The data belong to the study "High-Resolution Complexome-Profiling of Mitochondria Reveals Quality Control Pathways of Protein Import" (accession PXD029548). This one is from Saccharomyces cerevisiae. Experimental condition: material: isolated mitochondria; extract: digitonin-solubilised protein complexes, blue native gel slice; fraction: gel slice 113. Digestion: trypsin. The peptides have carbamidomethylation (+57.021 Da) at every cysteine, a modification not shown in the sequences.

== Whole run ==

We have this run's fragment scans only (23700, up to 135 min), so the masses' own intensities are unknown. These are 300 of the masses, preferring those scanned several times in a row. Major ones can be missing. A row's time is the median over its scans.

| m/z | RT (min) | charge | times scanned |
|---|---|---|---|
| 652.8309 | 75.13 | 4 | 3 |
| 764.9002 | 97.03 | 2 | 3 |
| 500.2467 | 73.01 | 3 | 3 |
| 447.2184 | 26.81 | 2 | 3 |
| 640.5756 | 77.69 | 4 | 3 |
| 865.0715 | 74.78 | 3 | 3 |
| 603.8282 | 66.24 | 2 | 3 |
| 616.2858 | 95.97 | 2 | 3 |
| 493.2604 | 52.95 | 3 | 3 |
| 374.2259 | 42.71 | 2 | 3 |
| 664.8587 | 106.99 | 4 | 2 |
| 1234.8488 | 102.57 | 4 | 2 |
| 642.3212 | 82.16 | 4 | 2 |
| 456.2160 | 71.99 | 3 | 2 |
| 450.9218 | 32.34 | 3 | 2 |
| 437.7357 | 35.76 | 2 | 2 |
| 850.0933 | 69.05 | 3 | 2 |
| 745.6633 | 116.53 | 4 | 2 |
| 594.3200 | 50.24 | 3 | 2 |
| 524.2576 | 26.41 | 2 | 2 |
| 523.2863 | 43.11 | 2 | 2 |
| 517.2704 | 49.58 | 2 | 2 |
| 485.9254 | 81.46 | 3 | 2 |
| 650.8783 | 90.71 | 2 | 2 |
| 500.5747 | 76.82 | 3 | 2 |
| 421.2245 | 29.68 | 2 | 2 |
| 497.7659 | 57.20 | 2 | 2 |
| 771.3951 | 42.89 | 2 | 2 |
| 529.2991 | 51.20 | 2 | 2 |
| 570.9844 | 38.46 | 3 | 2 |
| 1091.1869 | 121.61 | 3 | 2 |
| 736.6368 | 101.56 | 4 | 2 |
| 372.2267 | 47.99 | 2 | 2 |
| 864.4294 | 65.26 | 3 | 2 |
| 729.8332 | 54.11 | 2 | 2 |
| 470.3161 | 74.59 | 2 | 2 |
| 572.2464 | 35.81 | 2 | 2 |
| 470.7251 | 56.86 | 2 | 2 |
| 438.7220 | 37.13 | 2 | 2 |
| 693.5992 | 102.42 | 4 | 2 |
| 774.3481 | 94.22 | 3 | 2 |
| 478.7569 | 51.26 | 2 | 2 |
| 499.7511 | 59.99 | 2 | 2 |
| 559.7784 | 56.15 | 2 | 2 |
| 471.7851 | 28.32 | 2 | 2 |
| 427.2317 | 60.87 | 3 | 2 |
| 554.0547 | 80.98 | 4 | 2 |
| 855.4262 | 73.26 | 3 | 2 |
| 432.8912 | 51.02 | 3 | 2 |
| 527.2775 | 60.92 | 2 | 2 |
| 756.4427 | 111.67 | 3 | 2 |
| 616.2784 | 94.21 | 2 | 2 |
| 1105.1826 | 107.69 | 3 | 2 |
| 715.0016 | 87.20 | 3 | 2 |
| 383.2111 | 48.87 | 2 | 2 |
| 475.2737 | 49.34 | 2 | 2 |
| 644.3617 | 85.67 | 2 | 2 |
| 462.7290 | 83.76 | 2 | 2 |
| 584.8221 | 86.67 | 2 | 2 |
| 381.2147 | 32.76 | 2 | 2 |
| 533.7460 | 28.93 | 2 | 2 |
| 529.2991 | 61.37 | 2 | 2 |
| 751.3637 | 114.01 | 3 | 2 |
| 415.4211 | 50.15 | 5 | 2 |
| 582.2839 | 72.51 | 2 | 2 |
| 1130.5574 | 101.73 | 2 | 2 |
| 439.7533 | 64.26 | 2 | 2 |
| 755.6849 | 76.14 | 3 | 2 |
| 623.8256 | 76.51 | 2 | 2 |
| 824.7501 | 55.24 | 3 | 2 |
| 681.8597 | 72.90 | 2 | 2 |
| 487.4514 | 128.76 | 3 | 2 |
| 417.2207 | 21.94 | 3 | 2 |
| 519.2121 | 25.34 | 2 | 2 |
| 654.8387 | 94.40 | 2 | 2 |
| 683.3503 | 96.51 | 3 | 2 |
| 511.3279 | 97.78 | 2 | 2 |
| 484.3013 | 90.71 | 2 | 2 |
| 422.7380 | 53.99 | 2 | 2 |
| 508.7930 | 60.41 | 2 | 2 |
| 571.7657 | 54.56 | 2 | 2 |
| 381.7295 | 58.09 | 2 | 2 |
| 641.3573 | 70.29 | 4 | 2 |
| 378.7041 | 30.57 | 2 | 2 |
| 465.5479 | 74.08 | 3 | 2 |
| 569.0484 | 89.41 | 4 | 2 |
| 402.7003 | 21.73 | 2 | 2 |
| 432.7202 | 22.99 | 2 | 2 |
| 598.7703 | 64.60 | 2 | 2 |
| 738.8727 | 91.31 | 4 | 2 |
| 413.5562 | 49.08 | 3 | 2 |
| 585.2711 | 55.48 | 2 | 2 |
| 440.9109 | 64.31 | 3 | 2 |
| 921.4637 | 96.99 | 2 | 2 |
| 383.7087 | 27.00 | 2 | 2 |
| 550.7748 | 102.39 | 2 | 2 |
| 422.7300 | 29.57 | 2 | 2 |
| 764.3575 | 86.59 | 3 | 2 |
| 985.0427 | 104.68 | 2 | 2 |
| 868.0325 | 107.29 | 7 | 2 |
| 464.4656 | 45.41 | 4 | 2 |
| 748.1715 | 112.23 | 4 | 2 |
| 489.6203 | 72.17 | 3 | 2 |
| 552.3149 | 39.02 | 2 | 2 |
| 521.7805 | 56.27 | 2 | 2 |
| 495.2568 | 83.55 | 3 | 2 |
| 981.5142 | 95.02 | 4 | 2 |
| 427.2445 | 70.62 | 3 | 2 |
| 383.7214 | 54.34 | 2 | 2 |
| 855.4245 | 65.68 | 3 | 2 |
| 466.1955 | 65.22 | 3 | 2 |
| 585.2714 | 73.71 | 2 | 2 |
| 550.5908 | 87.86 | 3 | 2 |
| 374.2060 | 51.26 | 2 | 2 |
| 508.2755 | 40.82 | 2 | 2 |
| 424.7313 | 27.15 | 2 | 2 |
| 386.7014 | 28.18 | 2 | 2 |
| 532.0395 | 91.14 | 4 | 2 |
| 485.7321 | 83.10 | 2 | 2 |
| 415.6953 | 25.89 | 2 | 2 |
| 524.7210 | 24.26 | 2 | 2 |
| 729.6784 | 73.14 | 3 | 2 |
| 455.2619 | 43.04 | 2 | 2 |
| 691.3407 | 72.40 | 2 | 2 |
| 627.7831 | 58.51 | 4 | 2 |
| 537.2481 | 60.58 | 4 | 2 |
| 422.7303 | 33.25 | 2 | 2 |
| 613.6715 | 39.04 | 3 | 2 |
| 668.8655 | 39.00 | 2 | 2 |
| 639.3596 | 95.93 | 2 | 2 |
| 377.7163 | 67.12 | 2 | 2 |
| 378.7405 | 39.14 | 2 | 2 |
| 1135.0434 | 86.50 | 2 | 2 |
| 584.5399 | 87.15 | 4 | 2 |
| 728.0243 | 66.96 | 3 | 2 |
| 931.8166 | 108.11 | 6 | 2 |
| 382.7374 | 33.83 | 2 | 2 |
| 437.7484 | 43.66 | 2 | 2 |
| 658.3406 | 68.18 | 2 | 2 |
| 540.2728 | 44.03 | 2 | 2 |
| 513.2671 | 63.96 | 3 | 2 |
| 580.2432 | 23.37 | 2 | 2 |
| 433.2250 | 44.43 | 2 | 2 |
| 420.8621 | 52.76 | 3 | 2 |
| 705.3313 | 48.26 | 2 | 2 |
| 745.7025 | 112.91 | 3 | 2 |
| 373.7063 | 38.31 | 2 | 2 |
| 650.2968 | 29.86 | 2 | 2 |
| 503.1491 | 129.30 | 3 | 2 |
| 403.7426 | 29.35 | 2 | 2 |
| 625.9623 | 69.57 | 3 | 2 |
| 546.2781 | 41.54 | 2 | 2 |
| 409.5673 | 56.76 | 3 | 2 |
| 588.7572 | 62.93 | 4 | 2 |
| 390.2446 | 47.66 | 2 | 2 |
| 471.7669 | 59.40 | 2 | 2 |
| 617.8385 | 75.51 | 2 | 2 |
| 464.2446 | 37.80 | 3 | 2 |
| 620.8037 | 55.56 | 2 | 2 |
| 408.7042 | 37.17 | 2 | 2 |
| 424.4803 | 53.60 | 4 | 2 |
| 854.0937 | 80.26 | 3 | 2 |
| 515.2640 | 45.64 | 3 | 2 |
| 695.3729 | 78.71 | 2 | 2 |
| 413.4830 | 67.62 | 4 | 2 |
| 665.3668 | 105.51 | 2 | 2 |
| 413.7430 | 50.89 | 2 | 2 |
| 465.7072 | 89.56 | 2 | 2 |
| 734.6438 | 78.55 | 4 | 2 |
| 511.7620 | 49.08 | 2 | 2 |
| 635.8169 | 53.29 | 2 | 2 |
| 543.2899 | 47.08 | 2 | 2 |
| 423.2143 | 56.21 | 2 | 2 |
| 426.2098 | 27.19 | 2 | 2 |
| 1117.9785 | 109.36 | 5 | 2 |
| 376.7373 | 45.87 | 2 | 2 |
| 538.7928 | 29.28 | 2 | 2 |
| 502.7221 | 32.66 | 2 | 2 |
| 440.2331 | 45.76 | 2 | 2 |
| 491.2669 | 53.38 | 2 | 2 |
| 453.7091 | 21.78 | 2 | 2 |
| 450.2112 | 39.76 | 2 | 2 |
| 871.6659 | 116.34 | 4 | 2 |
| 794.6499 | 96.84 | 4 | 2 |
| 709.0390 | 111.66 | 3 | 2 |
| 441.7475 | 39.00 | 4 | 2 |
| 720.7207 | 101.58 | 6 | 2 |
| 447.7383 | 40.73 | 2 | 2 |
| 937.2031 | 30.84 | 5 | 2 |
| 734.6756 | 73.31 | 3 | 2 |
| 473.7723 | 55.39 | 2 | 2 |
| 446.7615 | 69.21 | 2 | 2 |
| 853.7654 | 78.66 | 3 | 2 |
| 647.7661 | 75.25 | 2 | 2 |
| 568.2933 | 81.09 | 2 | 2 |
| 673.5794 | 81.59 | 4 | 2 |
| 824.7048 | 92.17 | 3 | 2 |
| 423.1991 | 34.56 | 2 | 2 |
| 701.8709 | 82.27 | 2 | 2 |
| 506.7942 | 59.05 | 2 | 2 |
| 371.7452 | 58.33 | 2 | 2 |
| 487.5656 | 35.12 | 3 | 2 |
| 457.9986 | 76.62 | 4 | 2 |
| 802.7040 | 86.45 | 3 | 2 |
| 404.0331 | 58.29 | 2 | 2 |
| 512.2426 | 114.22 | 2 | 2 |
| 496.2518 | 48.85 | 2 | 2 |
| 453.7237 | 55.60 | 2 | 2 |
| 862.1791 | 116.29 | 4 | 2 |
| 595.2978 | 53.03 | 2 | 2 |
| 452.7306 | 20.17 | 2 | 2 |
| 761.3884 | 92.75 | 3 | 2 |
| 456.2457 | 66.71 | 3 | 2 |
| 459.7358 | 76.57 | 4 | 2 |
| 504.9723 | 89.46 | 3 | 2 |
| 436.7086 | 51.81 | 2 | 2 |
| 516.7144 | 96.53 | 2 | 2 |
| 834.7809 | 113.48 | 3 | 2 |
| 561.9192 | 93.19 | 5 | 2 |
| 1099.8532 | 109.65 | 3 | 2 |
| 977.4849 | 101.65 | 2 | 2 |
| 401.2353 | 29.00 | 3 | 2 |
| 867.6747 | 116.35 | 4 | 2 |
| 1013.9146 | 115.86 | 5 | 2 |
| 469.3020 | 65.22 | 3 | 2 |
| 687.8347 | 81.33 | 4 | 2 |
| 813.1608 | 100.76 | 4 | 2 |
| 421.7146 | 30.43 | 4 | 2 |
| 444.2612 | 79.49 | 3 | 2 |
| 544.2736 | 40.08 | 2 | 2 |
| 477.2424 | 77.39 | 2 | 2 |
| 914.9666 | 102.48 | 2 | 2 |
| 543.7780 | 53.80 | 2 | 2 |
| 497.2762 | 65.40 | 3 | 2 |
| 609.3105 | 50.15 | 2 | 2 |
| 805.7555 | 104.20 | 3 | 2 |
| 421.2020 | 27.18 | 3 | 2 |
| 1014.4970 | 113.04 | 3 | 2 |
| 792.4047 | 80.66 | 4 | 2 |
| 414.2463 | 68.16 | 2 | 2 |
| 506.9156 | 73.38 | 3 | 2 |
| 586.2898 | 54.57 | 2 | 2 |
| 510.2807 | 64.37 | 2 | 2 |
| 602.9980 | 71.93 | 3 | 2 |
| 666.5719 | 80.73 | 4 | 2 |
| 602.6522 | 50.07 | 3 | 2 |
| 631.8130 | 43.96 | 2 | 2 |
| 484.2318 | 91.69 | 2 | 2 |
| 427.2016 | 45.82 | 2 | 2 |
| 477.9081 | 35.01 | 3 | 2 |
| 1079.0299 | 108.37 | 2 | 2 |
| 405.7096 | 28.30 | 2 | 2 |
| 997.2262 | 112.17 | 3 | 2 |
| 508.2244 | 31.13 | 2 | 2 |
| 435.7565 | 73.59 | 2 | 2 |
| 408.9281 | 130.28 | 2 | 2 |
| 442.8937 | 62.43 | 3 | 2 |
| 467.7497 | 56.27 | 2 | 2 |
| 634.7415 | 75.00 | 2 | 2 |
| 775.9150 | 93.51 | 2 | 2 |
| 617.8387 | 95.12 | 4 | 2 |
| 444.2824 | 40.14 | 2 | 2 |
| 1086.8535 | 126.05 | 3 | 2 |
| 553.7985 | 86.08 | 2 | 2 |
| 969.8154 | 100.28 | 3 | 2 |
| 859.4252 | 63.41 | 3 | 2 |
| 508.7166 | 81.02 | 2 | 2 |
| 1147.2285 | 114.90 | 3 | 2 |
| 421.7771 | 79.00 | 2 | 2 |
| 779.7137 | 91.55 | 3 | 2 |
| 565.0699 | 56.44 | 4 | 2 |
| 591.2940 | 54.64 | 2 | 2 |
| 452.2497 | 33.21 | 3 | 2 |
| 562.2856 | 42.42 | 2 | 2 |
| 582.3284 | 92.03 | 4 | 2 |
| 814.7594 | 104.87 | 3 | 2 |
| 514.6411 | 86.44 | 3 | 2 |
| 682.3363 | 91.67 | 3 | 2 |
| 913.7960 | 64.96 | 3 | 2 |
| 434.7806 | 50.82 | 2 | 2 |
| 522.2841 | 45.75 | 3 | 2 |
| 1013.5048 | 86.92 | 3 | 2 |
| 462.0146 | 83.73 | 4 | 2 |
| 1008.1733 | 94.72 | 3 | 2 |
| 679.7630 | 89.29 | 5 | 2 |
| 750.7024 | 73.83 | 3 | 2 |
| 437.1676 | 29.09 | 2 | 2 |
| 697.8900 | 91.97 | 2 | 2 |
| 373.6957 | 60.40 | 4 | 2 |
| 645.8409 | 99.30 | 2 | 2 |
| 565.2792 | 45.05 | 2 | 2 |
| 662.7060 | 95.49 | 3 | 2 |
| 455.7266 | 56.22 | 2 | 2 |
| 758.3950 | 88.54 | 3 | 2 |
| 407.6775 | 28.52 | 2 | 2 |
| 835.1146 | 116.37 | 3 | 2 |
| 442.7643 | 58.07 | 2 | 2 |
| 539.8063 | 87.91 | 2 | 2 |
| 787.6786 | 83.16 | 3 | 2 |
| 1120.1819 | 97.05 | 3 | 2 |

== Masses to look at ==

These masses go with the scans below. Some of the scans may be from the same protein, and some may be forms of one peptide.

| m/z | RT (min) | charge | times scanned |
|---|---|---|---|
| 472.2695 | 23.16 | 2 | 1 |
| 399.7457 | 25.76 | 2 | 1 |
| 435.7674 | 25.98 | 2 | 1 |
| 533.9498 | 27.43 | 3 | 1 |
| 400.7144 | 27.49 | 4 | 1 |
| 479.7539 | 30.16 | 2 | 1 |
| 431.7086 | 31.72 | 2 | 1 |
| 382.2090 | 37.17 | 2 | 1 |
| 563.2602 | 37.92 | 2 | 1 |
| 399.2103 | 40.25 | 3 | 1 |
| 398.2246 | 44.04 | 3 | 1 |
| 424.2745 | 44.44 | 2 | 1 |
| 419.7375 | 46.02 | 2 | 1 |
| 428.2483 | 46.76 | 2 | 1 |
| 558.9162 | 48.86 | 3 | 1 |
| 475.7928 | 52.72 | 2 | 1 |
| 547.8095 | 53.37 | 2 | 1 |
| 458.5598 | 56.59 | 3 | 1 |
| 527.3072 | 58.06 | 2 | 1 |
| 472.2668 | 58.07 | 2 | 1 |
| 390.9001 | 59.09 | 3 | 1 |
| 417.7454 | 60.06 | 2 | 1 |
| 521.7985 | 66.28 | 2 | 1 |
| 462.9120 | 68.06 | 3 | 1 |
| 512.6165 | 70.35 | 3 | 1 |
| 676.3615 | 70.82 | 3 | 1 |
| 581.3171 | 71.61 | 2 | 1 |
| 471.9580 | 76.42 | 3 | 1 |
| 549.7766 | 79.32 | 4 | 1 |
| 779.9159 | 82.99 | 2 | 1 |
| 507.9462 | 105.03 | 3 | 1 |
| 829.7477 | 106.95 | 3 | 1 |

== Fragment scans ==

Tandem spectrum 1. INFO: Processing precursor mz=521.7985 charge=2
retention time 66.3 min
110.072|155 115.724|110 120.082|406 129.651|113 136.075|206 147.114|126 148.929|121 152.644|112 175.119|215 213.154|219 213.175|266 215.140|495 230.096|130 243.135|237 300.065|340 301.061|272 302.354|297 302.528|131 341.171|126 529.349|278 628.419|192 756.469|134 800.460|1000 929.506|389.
Proposed peptide: IEGDVIQLR
P(correct): 99%
Alternative assignments: none
Protein: Large ribosomal subunit protein mL49 (IMG2, P25642)
Peak annotations:
| m/z | ion |
|---|---|
| 175.119 | y1 |
| 529.349 | y4 |
| 628.419 | y5 |
| 800.460 | y7 |
| 929.506 | y8 |
| 243.135 | b2 |
| 215.140 | a2 |

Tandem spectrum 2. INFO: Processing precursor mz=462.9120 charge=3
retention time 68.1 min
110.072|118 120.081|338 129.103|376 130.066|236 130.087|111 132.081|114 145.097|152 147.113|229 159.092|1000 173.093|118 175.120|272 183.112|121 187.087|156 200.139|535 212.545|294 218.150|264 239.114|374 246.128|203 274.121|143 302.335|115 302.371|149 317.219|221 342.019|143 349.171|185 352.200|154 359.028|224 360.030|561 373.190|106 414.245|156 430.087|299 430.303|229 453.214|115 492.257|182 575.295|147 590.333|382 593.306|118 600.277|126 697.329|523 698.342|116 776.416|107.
Proposed peptide: THLGTTWCIVAK
P(correct): 99%
Alternative assignments: none
Protein: Methyltransferase OMS1, mitochondrial (OMS1, Q06668)
Peak annotations:
| m/z | ion |
|---|---|
| 147.113 | y1 |
| 218.150 | y2 |
| 317.219 | y3 |
| 430.303 | y4 |
| 590.333 | y5 |
| 776.416 | y6 |
| 239.114 | b2 |
| 352.200 | b3 |
| 129.103 | y1-H2O |
| 130.087 | y1-NH3 |
| 200.139 | y2-H2O |
| 492.257 | b5-H2O |
| 593.306 | b6-H2O |
| 373.190 | int CIV |
| 110.072 | imm(H) |
| 159.092 | imm(W) |

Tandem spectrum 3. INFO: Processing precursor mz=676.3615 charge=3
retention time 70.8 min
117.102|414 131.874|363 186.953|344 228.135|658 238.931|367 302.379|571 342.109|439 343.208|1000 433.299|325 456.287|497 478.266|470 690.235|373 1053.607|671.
Proposed peptide: VQNFDQNKLNEQILPAR
P(correct): 90%
Alternative assignments: none
Protein: Methyltransferase OMS1, mitochondrial (OMS1, Q06668)
Peak annotations:
| m/z | ion |
|---|---|
| 343.208 | y3 |
| 456.287 | y4 |
| 1053.607 | y9 |
| 228.135 | b2 |

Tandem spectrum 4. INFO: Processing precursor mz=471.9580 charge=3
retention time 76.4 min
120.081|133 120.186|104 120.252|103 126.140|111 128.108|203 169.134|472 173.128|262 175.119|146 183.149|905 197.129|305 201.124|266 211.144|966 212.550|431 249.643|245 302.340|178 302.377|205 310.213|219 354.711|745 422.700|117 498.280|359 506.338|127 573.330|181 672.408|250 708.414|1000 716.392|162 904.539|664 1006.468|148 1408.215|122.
Proposed peptide: VTPIVPVPIHVSR
P(correct): 90%
Alternative assignments: none
Protein: GPI transamidase component GPI16 (GPI16, P38875)
Peak annotations:
| m/z | ion |
|---|---|
| 175.119 | y1 |
| 498.280 | y4 |
| 249.643 | y4++ |
| 708.414 | y6 |
| 354.711 | y6++ |
| 904.539 | y8 |
| 201.124 | b2 |
| 173.128 | a2 |
| 169.134 | int VP-CO |
| 183.149 | int PI-CO |
| 197.129 | int VP |
| 211.144 | int PI |
| 310.213 | int PIV |
| 506.338 | int PIVPV |

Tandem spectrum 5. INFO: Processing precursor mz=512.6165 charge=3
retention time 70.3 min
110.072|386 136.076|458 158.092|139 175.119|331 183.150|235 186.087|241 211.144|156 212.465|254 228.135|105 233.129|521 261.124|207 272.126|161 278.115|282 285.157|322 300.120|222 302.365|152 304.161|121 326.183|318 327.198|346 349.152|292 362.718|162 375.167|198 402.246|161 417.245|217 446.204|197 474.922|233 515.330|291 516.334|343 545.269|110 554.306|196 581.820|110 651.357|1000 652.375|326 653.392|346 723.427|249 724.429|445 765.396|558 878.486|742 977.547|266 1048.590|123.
Proposed peptide: LPYNAVINPHIER
P(correct): 99%
Alternative assignments: none
Protein: [Pyruvate dehydrogenase (acetyl-transferring)] kinase 1, mitochondrial (PKP1, P40530)
Peak annotations:
| m/z | ion |
|---|---|
| 175.119 | y1 |
| 304.161 | y2 |
| 417.245 | y3 |
| 554.306 | y4 |
| 651.357 | y5 |
| 326.183 | y5++ |
| 765.396 | y6 |
| 878.486 | y7 |
| 977.547 | y8 |
| 1048.590 | y9 |
| 581.820 | y10++ |
| 474.922 | y12+++ |
| 211.144 | b2 |
| 158.092 | y1-NH3 |
| 183.150 | a2 |
| 186.087 | int NA |
| 228.135 | int IN |
| 233.129 | int PY-CO |
| 261.124 | int PY |
| 278.115 | int YN |
| 285.157 | int NAV |
| 349.152 | int YNA |
| 375.167 | int PYN |
| 446.204 | int PYNA |
| 545.269 | int PYNAV |
| 110.072 | imm(H) |
| 136.076 | imm(Y) |

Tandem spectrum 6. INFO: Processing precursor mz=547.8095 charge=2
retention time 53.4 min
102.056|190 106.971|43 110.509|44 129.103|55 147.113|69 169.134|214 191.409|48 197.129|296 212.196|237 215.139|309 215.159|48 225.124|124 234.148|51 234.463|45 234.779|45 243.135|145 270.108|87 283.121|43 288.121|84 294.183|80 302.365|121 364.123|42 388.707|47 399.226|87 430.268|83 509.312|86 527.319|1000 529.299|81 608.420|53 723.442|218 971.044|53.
Proposed peptide: ELEPVPPVSK
P(correct): 99%
Alternative assignments: none
Protein: Methyltransferase OMS1, mitochondrial (OMS1, Q06668)
Peak annotations:
| m/z | ion |
|---|---|
| 147.113 | y1 |
| 234.148 | y2 |
| 430.268 | y4 |
| 527.319 | y5 |
| 723.442 | y7 |
| 243.135 | b2 |
| 129.103 | y1-H2O |
| 509.312 | y5-H2O |
| 225.124 | b2-H2O |
| 102.056 | a1 |
| 215.139 | a2 |
| 169.134 | int PV-CO |
| 197.129 | int PV |
| 294.183 | int PVP |

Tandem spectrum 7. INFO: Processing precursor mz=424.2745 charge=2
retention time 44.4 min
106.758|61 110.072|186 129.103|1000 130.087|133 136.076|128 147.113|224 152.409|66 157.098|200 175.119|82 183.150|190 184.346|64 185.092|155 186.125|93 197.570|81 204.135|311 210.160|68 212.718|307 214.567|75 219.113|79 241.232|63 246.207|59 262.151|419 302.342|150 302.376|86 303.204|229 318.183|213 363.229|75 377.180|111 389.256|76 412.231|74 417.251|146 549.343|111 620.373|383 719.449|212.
Proposed peptide: KVAFVVGK
P(correct): 99%
Alternative assignments: none
Protein: Methyltransferase OMS1, mitochondrial (OMS1, Q06668)
Peak annotations:
| m/z | ion |
|---|---|
| 147.113 | y1 |
| 204.135 | y2 |
| 303.204 | y3 |
| 549.343 | y5 |
| 620.373 | y6 |
| 719.449 | y7 |
| 129.103 | y1-H2O |
| 130.087 | y1-NH3 |
| 186.125 | y2-H2O |
| 210.160 | b2-H2O |
| 318.183 | int VAF |
| 417.251 | int VAFV |

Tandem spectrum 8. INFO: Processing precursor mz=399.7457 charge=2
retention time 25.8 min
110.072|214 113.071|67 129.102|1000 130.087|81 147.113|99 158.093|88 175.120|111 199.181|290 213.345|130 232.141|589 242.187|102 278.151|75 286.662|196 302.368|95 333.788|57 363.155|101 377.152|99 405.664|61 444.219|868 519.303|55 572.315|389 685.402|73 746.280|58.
Proposed peptide: LLKPDGR
P(correct): 99%
Alternative assignments: none
Protein: Methyltransferase OMS1, mitochondrial (OMS1, Q06668)
Peak annotations:
| m/z | ion |
|---|---|
| 175.120 | y1 |
| 232.141 | y2 |
| 444.219 | y4 |
| 572.315 | y5 |
| 286.662 | y5++ |
| 685.402 | y6 |
| 158.093 | y1-NH3 |
| 278.151 | y5-NH3++ |
| 199.181 | a2 |
| 242.187 | int LK |

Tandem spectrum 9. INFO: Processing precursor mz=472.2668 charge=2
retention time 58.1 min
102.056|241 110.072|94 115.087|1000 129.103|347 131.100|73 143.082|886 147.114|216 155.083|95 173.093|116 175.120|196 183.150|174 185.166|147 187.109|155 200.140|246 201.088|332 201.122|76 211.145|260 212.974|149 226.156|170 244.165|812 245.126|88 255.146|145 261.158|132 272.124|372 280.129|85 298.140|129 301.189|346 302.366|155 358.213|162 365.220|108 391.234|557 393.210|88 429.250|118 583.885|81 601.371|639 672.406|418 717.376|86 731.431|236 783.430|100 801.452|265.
Proposed peptide: AAEAPIFPK
P(correct): 99%
Alternative assignments: none
Protein: Large ribosomal subunit protein mL49 (IMG2, P25642)
Peak annotations:
| m/z | ion |
|---|---|
| 147.114 | y1 |
| 244.165 | y2 |
| 391.234 | y3 |
| 601.371 | y5 |
| 301.189 | y5++ |
| 672.406 | y6 |
| 801.452 | y7 |
| 143.082 | b2 |
| 272.124 | b3 |
| 129.103 | y1-H2O |
| 226.156 | y2-H2O |
| 115.087 | a2 |
| 173.093 | int AE-CO |
| 183.150 | int PI-CO |
| 201.088 | int AE |
| 211.145 | int PI |
| 245.126 | int FP |
| 261.158 | int IF |
| 280.129 | int EAP-H2O |
| 298.140 | int EAP |
| 358.213 | int PIF |
| 429.250 | int APIF |
| 102.056 | imm(E) |

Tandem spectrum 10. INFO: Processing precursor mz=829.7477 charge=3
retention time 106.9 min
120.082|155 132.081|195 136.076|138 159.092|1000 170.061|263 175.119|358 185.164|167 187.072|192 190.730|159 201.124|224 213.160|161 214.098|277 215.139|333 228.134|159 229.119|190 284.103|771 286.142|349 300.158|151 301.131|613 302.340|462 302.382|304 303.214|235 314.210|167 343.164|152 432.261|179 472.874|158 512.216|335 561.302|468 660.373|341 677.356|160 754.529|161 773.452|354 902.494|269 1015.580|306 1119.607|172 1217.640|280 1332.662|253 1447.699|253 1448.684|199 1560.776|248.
Proposed peptide: WNLDLGEVLDDSDLELVEEKR
P(correct): 99%
Alternative assignments: none
Protein: Methyltransferase OMS1, mitochondrial (OMS1, Q06668)
Peak annotations:
| m/z | ion |
|---|---|
| 175.119 | y1 |
| 303.214 | y2 |
| 432.261 | y3 |
| 561.302 | y4 |
| 660.373 | y5 |
| 773.452 | y6 |
| 902.494 | y7 |
| 1015.580 | y8 |
| 1217.640 | y10 |
| 1332.662 | y11 |
| 1447.699 | y12 |
| 1560.776 | y13 |
| 301.131 | b2 |
| 284.103 | b2-NH3 |
| 512.216 | b4-NH3 |
| 185.164 | int VL-CO |
| 187.072 | int GE |
| 201.124 | int LD-CO |
| 213.160 | int VL |
| 228.134 | int NL |
| 229.119 | int LD |
| 286.142 | int DLG |
| 300.158 | int LGE |
| 343.164 | int NLD |
| 159.092 | imm(W) |

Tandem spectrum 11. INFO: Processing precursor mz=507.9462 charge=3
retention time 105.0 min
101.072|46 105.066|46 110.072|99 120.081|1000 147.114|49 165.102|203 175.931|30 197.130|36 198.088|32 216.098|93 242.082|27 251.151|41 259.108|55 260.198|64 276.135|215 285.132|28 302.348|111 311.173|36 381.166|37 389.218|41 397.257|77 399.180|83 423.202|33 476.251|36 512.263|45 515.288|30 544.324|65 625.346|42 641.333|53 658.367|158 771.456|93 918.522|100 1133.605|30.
Proposed peptide: FQISQFLNFHLK
P(correct): 99%
Alternative assignments: none
Protein: [Pyruvate dehydrogenase (acetyl-transferring)] kinase 1, mitochondrial (PKP1, P40530)
Peak annotations:
| m/z | ion |
|---|---|
| 147.114 | y1 |
| 260.198 | y2 |
| 397.257 | y3 |
| 544.324 | y4 |
| 658.367 | y5 |
| 771.456 | y6 |
| 918.522 | y7 |
| 1133.605 | y9 |
| 276.135 | b2 |
| 389.218 | b3 |
| 476.251 | b4 |
| 259.108 | b2-NH3 |
| 198.088 | int SQ-H2O |
| 216.098 | int SQ |
| 251.151 | int HL |
| 399.180 | int NFH |
| 512.263 | int LNFH |
| 101.072 | imm(Q) |
| 110.072 | imm(H) |
| 120.081 | imm(F) |

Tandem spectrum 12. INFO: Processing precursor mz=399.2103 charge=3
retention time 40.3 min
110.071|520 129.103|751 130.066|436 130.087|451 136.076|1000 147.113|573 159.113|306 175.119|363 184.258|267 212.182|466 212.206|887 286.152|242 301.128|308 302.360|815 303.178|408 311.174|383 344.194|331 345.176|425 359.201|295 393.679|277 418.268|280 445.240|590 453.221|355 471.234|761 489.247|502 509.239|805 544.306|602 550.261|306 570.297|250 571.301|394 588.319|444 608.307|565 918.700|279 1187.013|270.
Proposed peptide: KSWSVVM[Oxidation]QSK
P(correct): 90%
Alternative assignments: none
Protein: Large ribosomal subunit protein mL49 (IMG2, P25642)
Peak annotations:
| m/z | ion |
|---|---|
| 147.113 | y1 |
| 509.239 | y4 |
| 608.307 | y5 |
| 489.247 | b4 |
| 588.319 | b5 |
| 344.194 | b6++ |
| 129.103 | y1-H2O |
| 130.087 | y1-NH3 |
| 345.176 | y3-NH3 |
| 445.240 | y4-CH4SO |
| 544.306 | y5-CH4SO |
| 471.234 | b4-H2O |

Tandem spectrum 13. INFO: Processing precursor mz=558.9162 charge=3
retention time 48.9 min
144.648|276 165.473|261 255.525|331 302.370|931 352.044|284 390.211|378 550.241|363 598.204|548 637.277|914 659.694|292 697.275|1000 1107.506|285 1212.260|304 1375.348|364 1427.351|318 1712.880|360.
Proposed peptide: HCQGDVLEVSCGTGR
P(correct): 90%
Alternative assignments: none
Protein: Methyltransferase OMS1, mitochondrial (OMS1, Q06668)
Peak annotations:
| m/z | ion |
|---|---|
| 390.211 | y4 |
| 550.241 | y5 |
| 637.277 | y6 |
| 598.204 | b5 |
| 697.275 | b6 |

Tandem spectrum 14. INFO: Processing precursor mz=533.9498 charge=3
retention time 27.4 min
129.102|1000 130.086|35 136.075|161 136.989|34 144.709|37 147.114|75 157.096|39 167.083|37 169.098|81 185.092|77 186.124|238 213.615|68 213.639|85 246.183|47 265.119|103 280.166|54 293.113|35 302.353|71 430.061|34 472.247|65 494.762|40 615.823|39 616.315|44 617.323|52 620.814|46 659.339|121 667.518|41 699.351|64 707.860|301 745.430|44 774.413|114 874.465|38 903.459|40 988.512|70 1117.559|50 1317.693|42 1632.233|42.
Proposed peptide: GKPSLENEKENQVK
P(correct): 99%
Alternative assignments: none
Protein: Methyltransferase OMS1, mitochondrial (OMS1, Q06668)
Peak annotations:
| m/z | ion |
|---|---|
| 147.114 | y1 |
| 246.183 | y2 |
| 617.323 | y5 |
| 745.430 | y6 |
| 874.465 | y7 |
| 988.512 | y8 |
| 494.762 | y8++ |
| 1117.559 | y9 |
| 615.823 | y10++ |
| 659.339 | y11++ |
| 707.860 | y12++ |
| 472.247 | y12+++ |
| 186.124 | b2 |
| 129.102 | y1-H2O |
| 130.086 | y1-NH3 |
| 699.351 | y12-NH3++ |
| 169.098 | b2-NH3 |

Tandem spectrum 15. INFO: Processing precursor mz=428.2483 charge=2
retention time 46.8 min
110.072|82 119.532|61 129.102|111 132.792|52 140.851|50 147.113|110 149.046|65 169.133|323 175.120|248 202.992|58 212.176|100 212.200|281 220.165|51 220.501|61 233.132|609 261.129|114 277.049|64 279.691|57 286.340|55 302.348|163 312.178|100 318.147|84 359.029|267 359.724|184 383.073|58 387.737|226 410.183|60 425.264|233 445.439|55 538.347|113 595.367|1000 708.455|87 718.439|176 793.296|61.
Proposed peptide: M[Oxidation]IGILHR
P(correct): 99%
Alternative assignments: none
Protein: [Pyruvate dehydrogenase (acetyl-transferring)] kinase 1, mitochondrial (PKP1, P40530)
Peak annotations:
| m/z | ion |
|---|---|
| 175.120 | y1 |
| 312.178 | y2 |
| 425.264 | y3 |
| 538.347 | y4 |
| 595.367 | y5 |
| 708.455 | y6 |
| 261.129 | b2 |
| 318.147 | b3 |
| 233.132 | a2 |
| 110.072 | imm(H) |

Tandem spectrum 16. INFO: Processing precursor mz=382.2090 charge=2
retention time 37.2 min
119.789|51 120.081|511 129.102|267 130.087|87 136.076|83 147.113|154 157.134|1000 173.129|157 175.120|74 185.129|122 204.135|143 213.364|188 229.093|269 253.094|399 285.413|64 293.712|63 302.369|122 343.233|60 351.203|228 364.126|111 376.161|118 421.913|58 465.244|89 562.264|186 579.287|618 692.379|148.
Proposed peptide: ALNNFGK
P(correct): 99%
Alternative assignments: none
Protein: Methyltransferase OMS1, mitochondrial (OMS1, Q06668)
Peak annotations:
| m/z | ion |
|---|---|
| 147.113 | y1 |
| 204.135 | y2 |
| 351.203 | y3 |
| 465.244 | y4 |
| 579.287 | y5 |
| 692.379 | y6 |
| 185.129 | b2 |
| 129.102 | y1-H2O |
| 130.087 | y1-NH3 |
| 562.264 | y5-NH3 |
| 157.134 | a2 |
| 229.093 | int NN |
| 376.161 | int NNF |
| 120.081 | imm(F) |

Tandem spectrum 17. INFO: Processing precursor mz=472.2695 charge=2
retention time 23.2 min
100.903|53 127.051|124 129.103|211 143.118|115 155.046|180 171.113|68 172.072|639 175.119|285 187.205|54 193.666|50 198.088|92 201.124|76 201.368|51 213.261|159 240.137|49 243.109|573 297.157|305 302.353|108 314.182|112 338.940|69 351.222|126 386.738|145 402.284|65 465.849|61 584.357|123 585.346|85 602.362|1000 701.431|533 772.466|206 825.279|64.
Proposed peptide: GNAVEAVKR
P(correct): 99%
Alternative assignments: none
Protein: Large ribosomal subunit protein mL49 (IMG2, P25642)
Peak annotations:
| m/z | ion |
|---|---|
| 175.119 | y1 |
| 402.284 | y3 |
| 602.362 | y5 |
| 701.431 | y6 |
| 351.222 | y6++ |
| 772.466 | y7 |
| 386.738 | y7++ |
| 172.072 | b2 |
| 243.109 | b3 |
| 584.357 | y5-H2O |
| 155.046 | b2-NH3 |
| 143.118 | int AV-CO |
| 171.113 | int AV |

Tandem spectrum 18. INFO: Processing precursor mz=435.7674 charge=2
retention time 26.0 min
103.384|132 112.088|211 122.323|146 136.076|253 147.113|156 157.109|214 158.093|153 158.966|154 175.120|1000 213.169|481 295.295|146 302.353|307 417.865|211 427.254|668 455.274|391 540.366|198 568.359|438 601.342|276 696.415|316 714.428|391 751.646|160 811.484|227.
Proposed peptide: RLNAIQR
P(correct): 99%
Alternative assignments: none
Protein: [Pyruvate dehydrogenase (acetyl-transferring)] kinase 1, mitochondrial (PKP1, P40530)
Peak annotations:
| m/z | ion |
|---|---|
| 175.120 | y1 |
| 601.342 | y5 |
| 714.428 | y6 |
| 455.274 | b4 |
| 568.359 | b5 |
| 696.415 | b6 |
| 157.109 | y1-H2O |
| 158.093 | y1-NH3 |
| 540.366 | a5 |
| 427.254 | parent-NH3++ |
| 112.088 | imm(R-NH3) |

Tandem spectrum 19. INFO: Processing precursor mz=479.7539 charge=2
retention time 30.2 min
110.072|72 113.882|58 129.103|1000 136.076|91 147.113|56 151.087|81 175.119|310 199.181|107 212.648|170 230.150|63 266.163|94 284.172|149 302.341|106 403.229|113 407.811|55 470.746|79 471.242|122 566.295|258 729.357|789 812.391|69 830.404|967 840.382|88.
Proposed peptide: KTYYVER
P(correct): 99%
Alternative assignments: none
Protein: Large ribosomal subunit protein mL49 (IMG2, P25642)
Peak annotations:
| m/z | ion |
|---|---|
| 175.119 | y1 |
| 403.229 | y3 |
| 566.295 | y4 |
| 729.357 | y5 |
| 830.404 | y6 |
| 230.150 | b2 |
| 812.391 | y6-H2O |
| 470.746 | parent-H2O++ |
| 471.242 | parent-NH3++ |
| 136.076 | imm(Y) |

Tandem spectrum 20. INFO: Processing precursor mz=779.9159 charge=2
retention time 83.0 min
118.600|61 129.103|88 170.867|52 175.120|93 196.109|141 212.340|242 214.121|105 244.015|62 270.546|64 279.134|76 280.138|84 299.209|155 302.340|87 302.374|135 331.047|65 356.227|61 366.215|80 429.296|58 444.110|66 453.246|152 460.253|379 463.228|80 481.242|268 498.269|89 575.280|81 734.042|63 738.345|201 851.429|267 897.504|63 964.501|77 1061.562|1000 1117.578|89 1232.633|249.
Proposed peptide: unknown

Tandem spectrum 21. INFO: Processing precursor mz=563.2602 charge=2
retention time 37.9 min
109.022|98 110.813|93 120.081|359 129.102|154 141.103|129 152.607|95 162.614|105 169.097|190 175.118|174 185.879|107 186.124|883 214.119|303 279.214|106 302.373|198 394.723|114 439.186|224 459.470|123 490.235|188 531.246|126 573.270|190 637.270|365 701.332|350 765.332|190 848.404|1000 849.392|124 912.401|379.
Proposed peptide: NVFQM[Oxidation]NSNR
P(correct): 99%
Alternative assignments: none
Protein: Methyltransferase OMS1, mitochondrial (OMS1, Q06668)
Peak annotations:
| m/z | ion |
|---|---|
| 175.118 | y1 |
| 490.235 | y4 |
| 637.270 | y5 |
| 765.332 | y6 |
| 912.401 | y7 |
| 214.119 | b2 |
| 573.270 | y5-CH4SO |
| 701.332 | y6-CH4SO |
| 848.404 | y7-CH4SO |
| 186.124 | a2 |
| 120.081 | imm(F) |

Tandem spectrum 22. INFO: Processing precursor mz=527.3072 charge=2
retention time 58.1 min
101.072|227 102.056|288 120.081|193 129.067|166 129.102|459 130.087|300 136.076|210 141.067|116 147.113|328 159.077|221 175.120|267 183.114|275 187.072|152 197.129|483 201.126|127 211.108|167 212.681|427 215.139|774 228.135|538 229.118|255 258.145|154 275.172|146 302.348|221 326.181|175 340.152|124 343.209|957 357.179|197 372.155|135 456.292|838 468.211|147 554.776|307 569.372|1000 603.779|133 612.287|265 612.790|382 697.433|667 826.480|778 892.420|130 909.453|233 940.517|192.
Proposed peptide: LNEQILPAR
P(correct): 99%
Alternative assignments: none
Protein: Methyltransferase OMS1, mitochondrial (OMS1, Q06668)
Peak annotations:
| m/z | ion |
|---|---|
| 175.120 | y1 |
| 343.209 | y3 |
| 456.292 | y4 |
| 569.372 | y5 |
| 697.433 | y6 |
| 826.480 | y7 |
| 940.517 | y8 |
| 228.135 | b2 |
| 357.179 | b3 |
| 326.181 | y3-NH3 |
| 211.108 | b2-NH3 |
| 340.152 | b3-NH3 |
| 468.211 | b4-NH3 |
| 101.072 | imm(Q) |
| 102.056 | imm(E) |

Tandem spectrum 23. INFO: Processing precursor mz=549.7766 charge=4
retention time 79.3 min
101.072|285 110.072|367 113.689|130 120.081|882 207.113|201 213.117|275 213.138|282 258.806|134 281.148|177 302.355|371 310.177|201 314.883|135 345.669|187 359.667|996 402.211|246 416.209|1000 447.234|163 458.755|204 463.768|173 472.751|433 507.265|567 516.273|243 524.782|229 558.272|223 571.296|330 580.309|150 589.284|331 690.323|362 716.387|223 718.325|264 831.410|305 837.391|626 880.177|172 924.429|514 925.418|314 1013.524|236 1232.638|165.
Proposed peptide: [Gln->pyro-Glu]-QRPSHELLSQLSFDQHYK
P(correct): 99%
Alternative assignments: none
Protein: [Pyruvate dehydrogenase (acetyl-transferring)] kinase 1, mitochondrial (PKP1, P40530)
Peak annotations:
| m/z | ion |
|---|---|
| 310.177 | y2 |
| 447.234 | y3 |
| 690.323 | y5 |
| 345.669 | y5++ |
| 837.391 | y6 |
| 924.429 | y7 |
| 589.284 | b5 |
| 718.325 | b6 |
| 359.667 | b6++ |
| 831.410 | b7 |
| 416.209 | b7++ |
| 472.751 | b8++ |
| 516.273 | b9++ |
| 558.272 | y4-NH3 |
| 1013.524 | b9-H2O |
| 507.265 | b9-H2O++ |
| 571.296 | b10-H2O++ |
| 101.072 | imm(Q) |
| 110.072 | imm(H) |
| 120.081 | imm(F) |

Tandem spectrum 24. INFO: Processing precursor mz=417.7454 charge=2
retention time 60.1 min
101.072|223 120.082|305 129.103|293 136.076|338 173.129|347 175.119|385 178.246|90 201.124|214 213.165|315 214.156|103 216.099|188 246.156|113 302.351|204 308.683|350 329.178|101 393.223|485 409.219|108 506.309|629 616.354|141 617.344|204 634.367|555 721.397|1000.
Proposed peptide: LSQLFAR
P(correct): 99%
Alternative assignments: none
Protein: GPI transamidase component GPI16 (GPI16, P38875)
Peak annotations:
| m/z | ion |
|---|---|
| 175.119 | y1 |
| 246.156 | y2 |
| 393.223 | y3 |
| 506.309 | y4 |
| 634.367 | y5 |
| 721.397 | y6 |
| 201.124 | b2 |
| 329.178 | b3 |
| 617.344 | y5-NH3 |
| 173.129 | a2 |
| 216.099 | int SQ |
| 101.072 | imm(Q) |
| 120.082 | imm(F) |

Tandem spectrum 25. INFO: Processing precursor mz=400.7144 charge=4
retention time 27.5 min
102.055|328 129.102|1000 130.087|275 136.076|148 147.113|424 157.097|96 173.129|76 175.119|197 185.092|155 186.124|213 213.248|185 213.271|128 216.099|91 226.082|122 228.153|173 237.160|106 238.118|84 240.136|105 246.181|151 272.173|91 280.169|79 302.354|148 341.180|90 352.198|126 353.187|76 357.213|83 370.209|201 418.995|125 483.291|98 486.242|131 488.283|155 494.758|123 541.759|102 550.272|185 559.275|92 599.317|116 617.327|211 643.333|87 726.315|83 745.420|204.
The same neutral mass as scan 14, in a different charge state and at about the same time. Shared peaks include that scan's b2, y1, y2, y5, y6 and y8++.
Proposed peptide: GKPSLENEKENQVK
P(correct): 99%
Alternative assignments: none
Protein: Methyltransferase OMS1, mitochondrial (OMS1, Q06668)
Peak annotations:
| m/z | ion |
|---|---|
| 147.113 | y1 |
| 246.181 | y2 |
| 488.283 | y4 |
| 617.327 | y5 |
| 745.420 | y6 |
| 494.758 | y8++ |
| 559.275 | y9++ |
| 186.124 | b2 |
| 370.209 | b4 |
| 483.291 | b5 |
| 129.102 | y1-H2O |
| 130.087 | y1-NH3 |
| 357.213 | y3-NH3 |
| 599.317 | y5-H2O |
| 486.242 | y8-NH3++ |
| 550.272 | y9-H2O++ |
| 352.198 | b4-H2O |
| 157.097 | int PS-CO |
| 185.092 | int PS |
| 102.055 | imm(E) |

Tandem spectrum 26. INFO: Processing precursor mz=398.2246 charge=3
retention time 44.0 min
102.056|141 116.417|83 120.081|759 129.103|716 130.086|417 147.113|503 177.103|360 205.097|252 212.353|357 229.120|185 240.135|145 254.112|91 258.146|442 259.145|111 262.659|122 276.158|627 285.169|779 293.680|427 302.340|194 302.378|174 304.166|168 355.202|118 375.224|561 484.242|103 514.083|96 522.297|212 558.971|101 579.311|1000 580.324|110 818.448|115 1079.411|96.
Proposed peptide: KKDELGFVEK
P(correct): 99%
Alternative assignments: none
Protein: Methyltransferase OMS1, mitochondrial (OMS1, Q06668)
Peak annotations:
| m/z | ion |
|---|---|
| 147.113 | y1 |
| 276.158 | y2 |
| 375.224 | y3 |
| 522.297 | y4 |
| 579.311 | y5 |
| 129.103 | b2++ |
| 818.448 | b7 |
| 130.086 | y1-NH3 |
| 258.146 | y2-H2O |
| 355.202 | b3-NH3 |
| 484.242 | b4-NH3 |
| 177.103 | int GF-CO |
| 205.097 | int GF |
| 229.120 | int VE |
| 304.166 | int GFV |
| 102.056 | imm(E) |
| 120.081 | imm(F) |

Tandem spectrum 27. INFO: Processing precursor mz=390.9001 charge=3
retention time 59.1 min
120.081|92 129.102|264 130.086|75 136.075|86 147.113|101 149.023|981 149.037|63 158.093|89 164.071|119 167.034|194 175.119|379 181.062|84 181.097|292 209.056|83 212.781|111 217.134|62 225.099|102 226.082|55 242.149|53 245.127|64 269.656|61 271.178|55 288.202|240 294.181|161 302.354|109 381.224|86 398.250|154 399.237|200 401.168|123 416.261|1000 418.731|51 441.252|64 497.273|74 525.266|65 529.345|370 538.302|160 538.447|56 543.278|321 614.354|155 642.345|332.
Proposed peptide: KIEGDVIQLR
P(correct): 99%
Alternative assignments: none
Protein: Large ribosomal subunit protein mL49 (IMG2, P25642)
Peak annotations:
| m/z | ion |
|---|---|
| 175.119 | y1 |
| 288.202 | y2 |
| 416.261 | y3 |
| 529.345 | y4 |
| 543.278 | b5 |
| 642.345 | b6 |
| 158.093 | y1-NH3 |
| 271.178 | y2-NH3 |
| 398.250 | y3-H2O |
| 399.237 | y3-NH3 |
| 525.266 | b5-H2O |
| 614.354 | a6 |
| 242.149 | int IQ |
| 401.168 | int EGDV |

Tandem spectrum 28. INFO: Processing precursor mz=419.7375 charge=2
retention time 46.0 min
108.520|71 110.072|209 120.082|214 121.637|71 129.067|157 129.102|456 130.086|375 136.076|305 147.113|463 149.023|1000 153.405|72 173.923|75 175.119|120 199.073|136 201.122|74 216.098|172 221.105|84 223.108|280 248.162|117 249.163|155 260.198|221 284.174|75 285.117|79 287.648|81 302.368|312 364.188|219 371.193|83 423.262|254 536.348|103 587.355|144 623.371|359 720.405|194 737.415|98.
Proposed peptide: TNSLYLK
P(correct): 99%
Alternative assignments: none
Protein: [Pyruvate dehydrogenase (acetyl-transferring)] kinase 1, mitochondrial (PKP1, P40530)
Peak annotations:
| m/z | ion |
|---|---|
| 147.113 | y1 |
| 260.198 | y2 |
| 423.262 | y3 |
| 536.348 | y4 |
| 623.371 | y5 |
| 737.415 | y6 |
| 216.098 | b2 |
| 129.102 | y1-H2O |
| 130.086 | y1-NH3 |
| 720.405 | y6-NH3 |
| 199.073 | b2-NH3 |
| 285.117 | b3-H2O |
| 201.122 | int SL |
| 364.188 | int SLY |
| 136.076 | imm(Y) |

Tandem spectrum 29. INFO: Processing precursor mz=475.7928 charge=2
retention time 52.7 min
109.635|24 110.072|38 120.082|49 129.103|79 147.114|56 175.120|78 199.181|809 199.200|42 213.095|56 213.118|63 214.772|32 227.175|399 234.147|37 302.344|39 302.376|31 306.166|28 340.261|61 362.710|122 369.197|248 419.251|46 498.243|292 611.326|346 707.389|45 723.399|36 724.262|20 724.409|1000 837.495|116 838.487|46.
Proposed peptide: IILLEHGR
P(correct): 99%
Alternative assignments: none
Protein: Methyltransferase OMS1, mitochondrial (OMS1, Q06668)
Peak annotations:
| m/z | ion |
|---|---|
| 175.120 | y1 |
| 369.197 | y3 |
| 498.243 | y4 |
| 611.326 | y5 |
| 306.166 | y5++ |
| 724.409 | y6 |
| 362.710 | y6++ |
| 837.495 | y7 |
| 419.251 | y7++ |
| 227.175 | b2 |
| 340.261 | b3 |
| 707.389 | y6-NH3 |
| 199.181 | a2 |
| 110.072 | imm(H) |

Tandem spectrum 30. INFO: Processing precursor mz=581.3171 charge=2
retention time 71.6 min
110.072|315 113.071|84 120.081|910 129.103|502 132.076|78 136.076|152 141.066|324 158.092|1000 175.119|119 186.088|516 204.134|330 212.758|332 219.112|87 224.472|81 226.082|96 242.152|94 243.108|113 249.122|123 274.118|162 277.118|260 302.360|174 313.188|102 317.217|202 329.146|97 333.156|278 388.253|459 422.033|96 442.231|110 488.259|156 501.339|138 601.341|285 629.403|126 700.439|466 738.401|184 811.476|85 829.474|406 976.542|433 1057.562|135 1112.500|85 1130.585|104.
Proposed peptide: NAFEAQIALGK
P(correct): 99%
Alternative assignments: none
Protein: [Pyruvate dehydrogenase (acetyl-transferring)] kinase 1, mitochondrial (PKP1, P40530)
Peak annotations:
| m/z | ion |
|---|---|
| 204.134 | y2 |
| 317.217 | y3 |
| 388.253 | y4 |
| 501.339 | y5 |
| 629.403 | y6 |
| 700.439 | y7 |
| 829.474 | y8 |
| 976.542 | y9 |
| 186.088 | b2 |
| 333.156 | b3 |
| 129.103 | y1-H2O |
| 811.476 | y8-H2O |
| 158.092 | a2 |
| 219.112 | int AF |
| 242.152 | int QI |
| 249.122 | int FE-CO |
| 277.118 | int FE |
| 313.188 | int AQI |
| 329.146 | int EAQ |
| 442.231 | int EAQI |
| 120.081 | imm(F) |

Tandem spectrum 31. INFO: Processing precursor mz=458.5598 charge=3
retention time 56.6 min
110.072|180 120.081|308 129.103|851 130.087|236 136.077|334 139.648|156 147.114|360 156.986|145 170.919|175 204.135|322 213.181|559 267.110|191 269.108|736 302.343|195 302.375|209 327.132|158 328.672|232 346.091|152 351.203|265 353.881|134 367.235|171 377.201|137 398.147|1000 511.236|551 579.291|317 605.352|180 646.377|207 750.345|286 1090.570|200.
Proposed peptide: MHELIGNNNFGK
P(correct): 99%
Alternative assignments: none
Protein: Large ribosomal subunit protein mL49 (IMG2, P25642)
Peak annotations:
| m/z | ion |
|---|---|
| 147.114 | y1 |
| 204.135 | y2 |
| 351.203 | y3 |
| 579.291 | y5 |
| 269.108 | b2 |
| 398.147 | b3 |
| 511.236 | b4 |
| 129.103 | y1-H2O |
| 130.087 | y1-NH3 |
| 267.110 | int HE |
| 110.072 | imm(H) |
| 120.081 | imm(F) |

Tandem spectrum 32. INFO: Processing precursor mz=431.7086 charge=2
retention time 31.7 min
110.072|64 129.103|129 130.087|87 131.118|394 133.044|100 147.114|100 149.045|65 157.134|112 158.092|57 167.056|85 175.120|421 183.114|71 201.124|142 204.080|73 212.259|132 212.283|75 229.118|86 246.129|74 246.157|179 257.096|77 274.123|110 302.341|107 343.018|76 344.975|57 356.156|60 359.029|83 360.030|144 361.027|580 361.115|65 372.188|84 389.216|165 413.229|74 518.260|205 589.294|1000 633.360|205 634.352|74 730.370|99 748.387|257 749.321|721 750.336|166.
Proposed peptide: ICAEVDR
P(correct): 99%
Alternative assignments: none
Protein: GPI transamidase component GPI16 (GPI16, P38875)
Peak annotations:
| m/z | ion |
|---|---|
| 175.120 | y1 |
| 389.216 | y3 |
| 518.260 | y4 |
| 589.294 | y5 |
| 749.321 | y6 |
| 274.123 | b2 |
| 158.092 | y1-NH3 |
| 372.188 | y3-NH3 |
| 246.129 | a2 |
| 201.124 | int EV-CO |
| 229.118 | int EV |
| 133.044 | imm(C(cam)) |

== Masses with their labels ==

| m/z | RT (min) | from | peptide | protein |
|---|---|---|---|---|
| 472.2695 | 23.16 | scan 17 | GNAVEAVKR | IMG2 |
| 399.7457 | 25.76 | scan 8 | LLKPDGR | OMS1 |
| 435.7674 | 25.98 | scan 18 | RLNAIQR | PKP1 |
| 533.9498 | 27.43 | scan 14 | GKPSLENEKENQVK | OMS1 |
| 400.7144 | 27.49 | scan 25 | GKPSLENEKENQVK | OMS1 |
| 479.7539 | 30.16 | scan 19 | KTYYVER | IMG2 |
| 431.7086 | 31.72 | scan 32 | ICAEVDR | GPI16 |
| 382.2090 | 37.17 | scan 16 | ALNNFGK | OMS1 |
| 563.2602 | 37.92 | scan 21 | NVFQM[Oxidation]NSNR | OMS1 |
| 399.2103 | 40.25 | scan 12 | KSWSVVM[Oxidation]QSK | IMG2 |
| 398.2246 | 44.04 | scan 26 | KKDELGFVEK | OMS1 |
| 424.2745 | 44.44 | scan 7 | KVAFVVGK | OMS1 |
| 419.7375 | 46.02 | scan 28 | TNSLYLK | PKP1 |
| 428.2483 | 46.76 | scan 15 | M[Oxidation]IGILHR | PKP1 |
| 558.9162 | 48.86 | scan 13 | HCQGDVLEVSCGTGR | OMS1 |
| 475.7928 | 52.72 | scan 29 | IILLEHGR | OMS1 |
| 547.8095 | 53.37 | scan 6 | ELEPVPPVSK | OMS1 |
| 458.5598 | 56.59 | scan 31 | MHELIGNNNFGK | IMG2 |
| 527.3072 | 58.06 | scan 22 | LNEQILPAR | OMS1 |
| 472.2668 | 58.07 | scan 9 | AAEAPIFPK | IMG2 |
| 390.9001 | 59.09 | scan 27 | KIEGDVIQLR | IMG2 |
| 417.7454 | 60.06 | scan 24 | LSQLFAR | GPI16 |
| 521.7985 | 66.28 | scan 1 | IEGDVIQLR | IMG2 |
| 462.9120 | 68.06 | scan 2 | THLGTTWCIVAK | OMS1 |
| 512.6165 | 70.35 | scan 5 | LPYNAVINPHIER | PKP1 |
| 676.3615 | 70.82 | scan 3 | VQNFDQNKLNEQILPAR | OMS1 |
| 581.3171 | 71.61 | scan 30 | NAFEAQIALGK | PKP1 |
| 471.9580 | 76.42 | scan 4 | VTPIVPVPIHVSR | GPI16 |
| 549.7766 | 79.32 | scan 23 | [Gln->pyro-Glu]-QRPSHELLSQLSFDQHYK | PKP1 |
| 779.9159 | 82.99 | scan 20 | unlabelled | - |
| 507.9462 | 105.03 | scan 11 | FQISQFLNFHLK | PKP1 |
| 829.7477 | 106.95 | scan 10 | WNLDLGEVLDDSDLELVEEKR | OMS1 |

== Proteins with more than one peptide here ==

- Scans 1, 9, 12, 17, 19, 27 and 31: 7 peptides of Large ribosomal subunit protein mL49 (IMG2, P25642). These scans cover residues 38-46, 52-70, 95-104, 117-126 and 132-140 of its 146 residues.
- Scans 2, 3, 6, 7, 8, 10, 13, 14, 16, 21, 22, 25, 26 and 29: 13 peptides of Methyltransferase OMS1, mitochondrial (OMS1, Q06668). These scans cover residues 55-63, 188-204, 240-254, 293-300, 311-324, 343-364, 389-421, 428-437 and 461-470 of its 471 residues.
- Scans 4, 24 and 32: 3 peptides of GPI transamidase component GPI16 (GPI16, P38875). These scans cover residues 314-320, 335-341 and 387-399 of its 610 residues.
- Scans 5, 11, 15, 18, 23, 28 and 30: 7 peptides of [Pyruvate dehydrogenase (acetyl-transferring)] kinase 1, mitochondrial (PKP1, P40530). These scans cover residues 19-36, 91-117, 169-180, 207-213 and 271-281 of its 394 residues.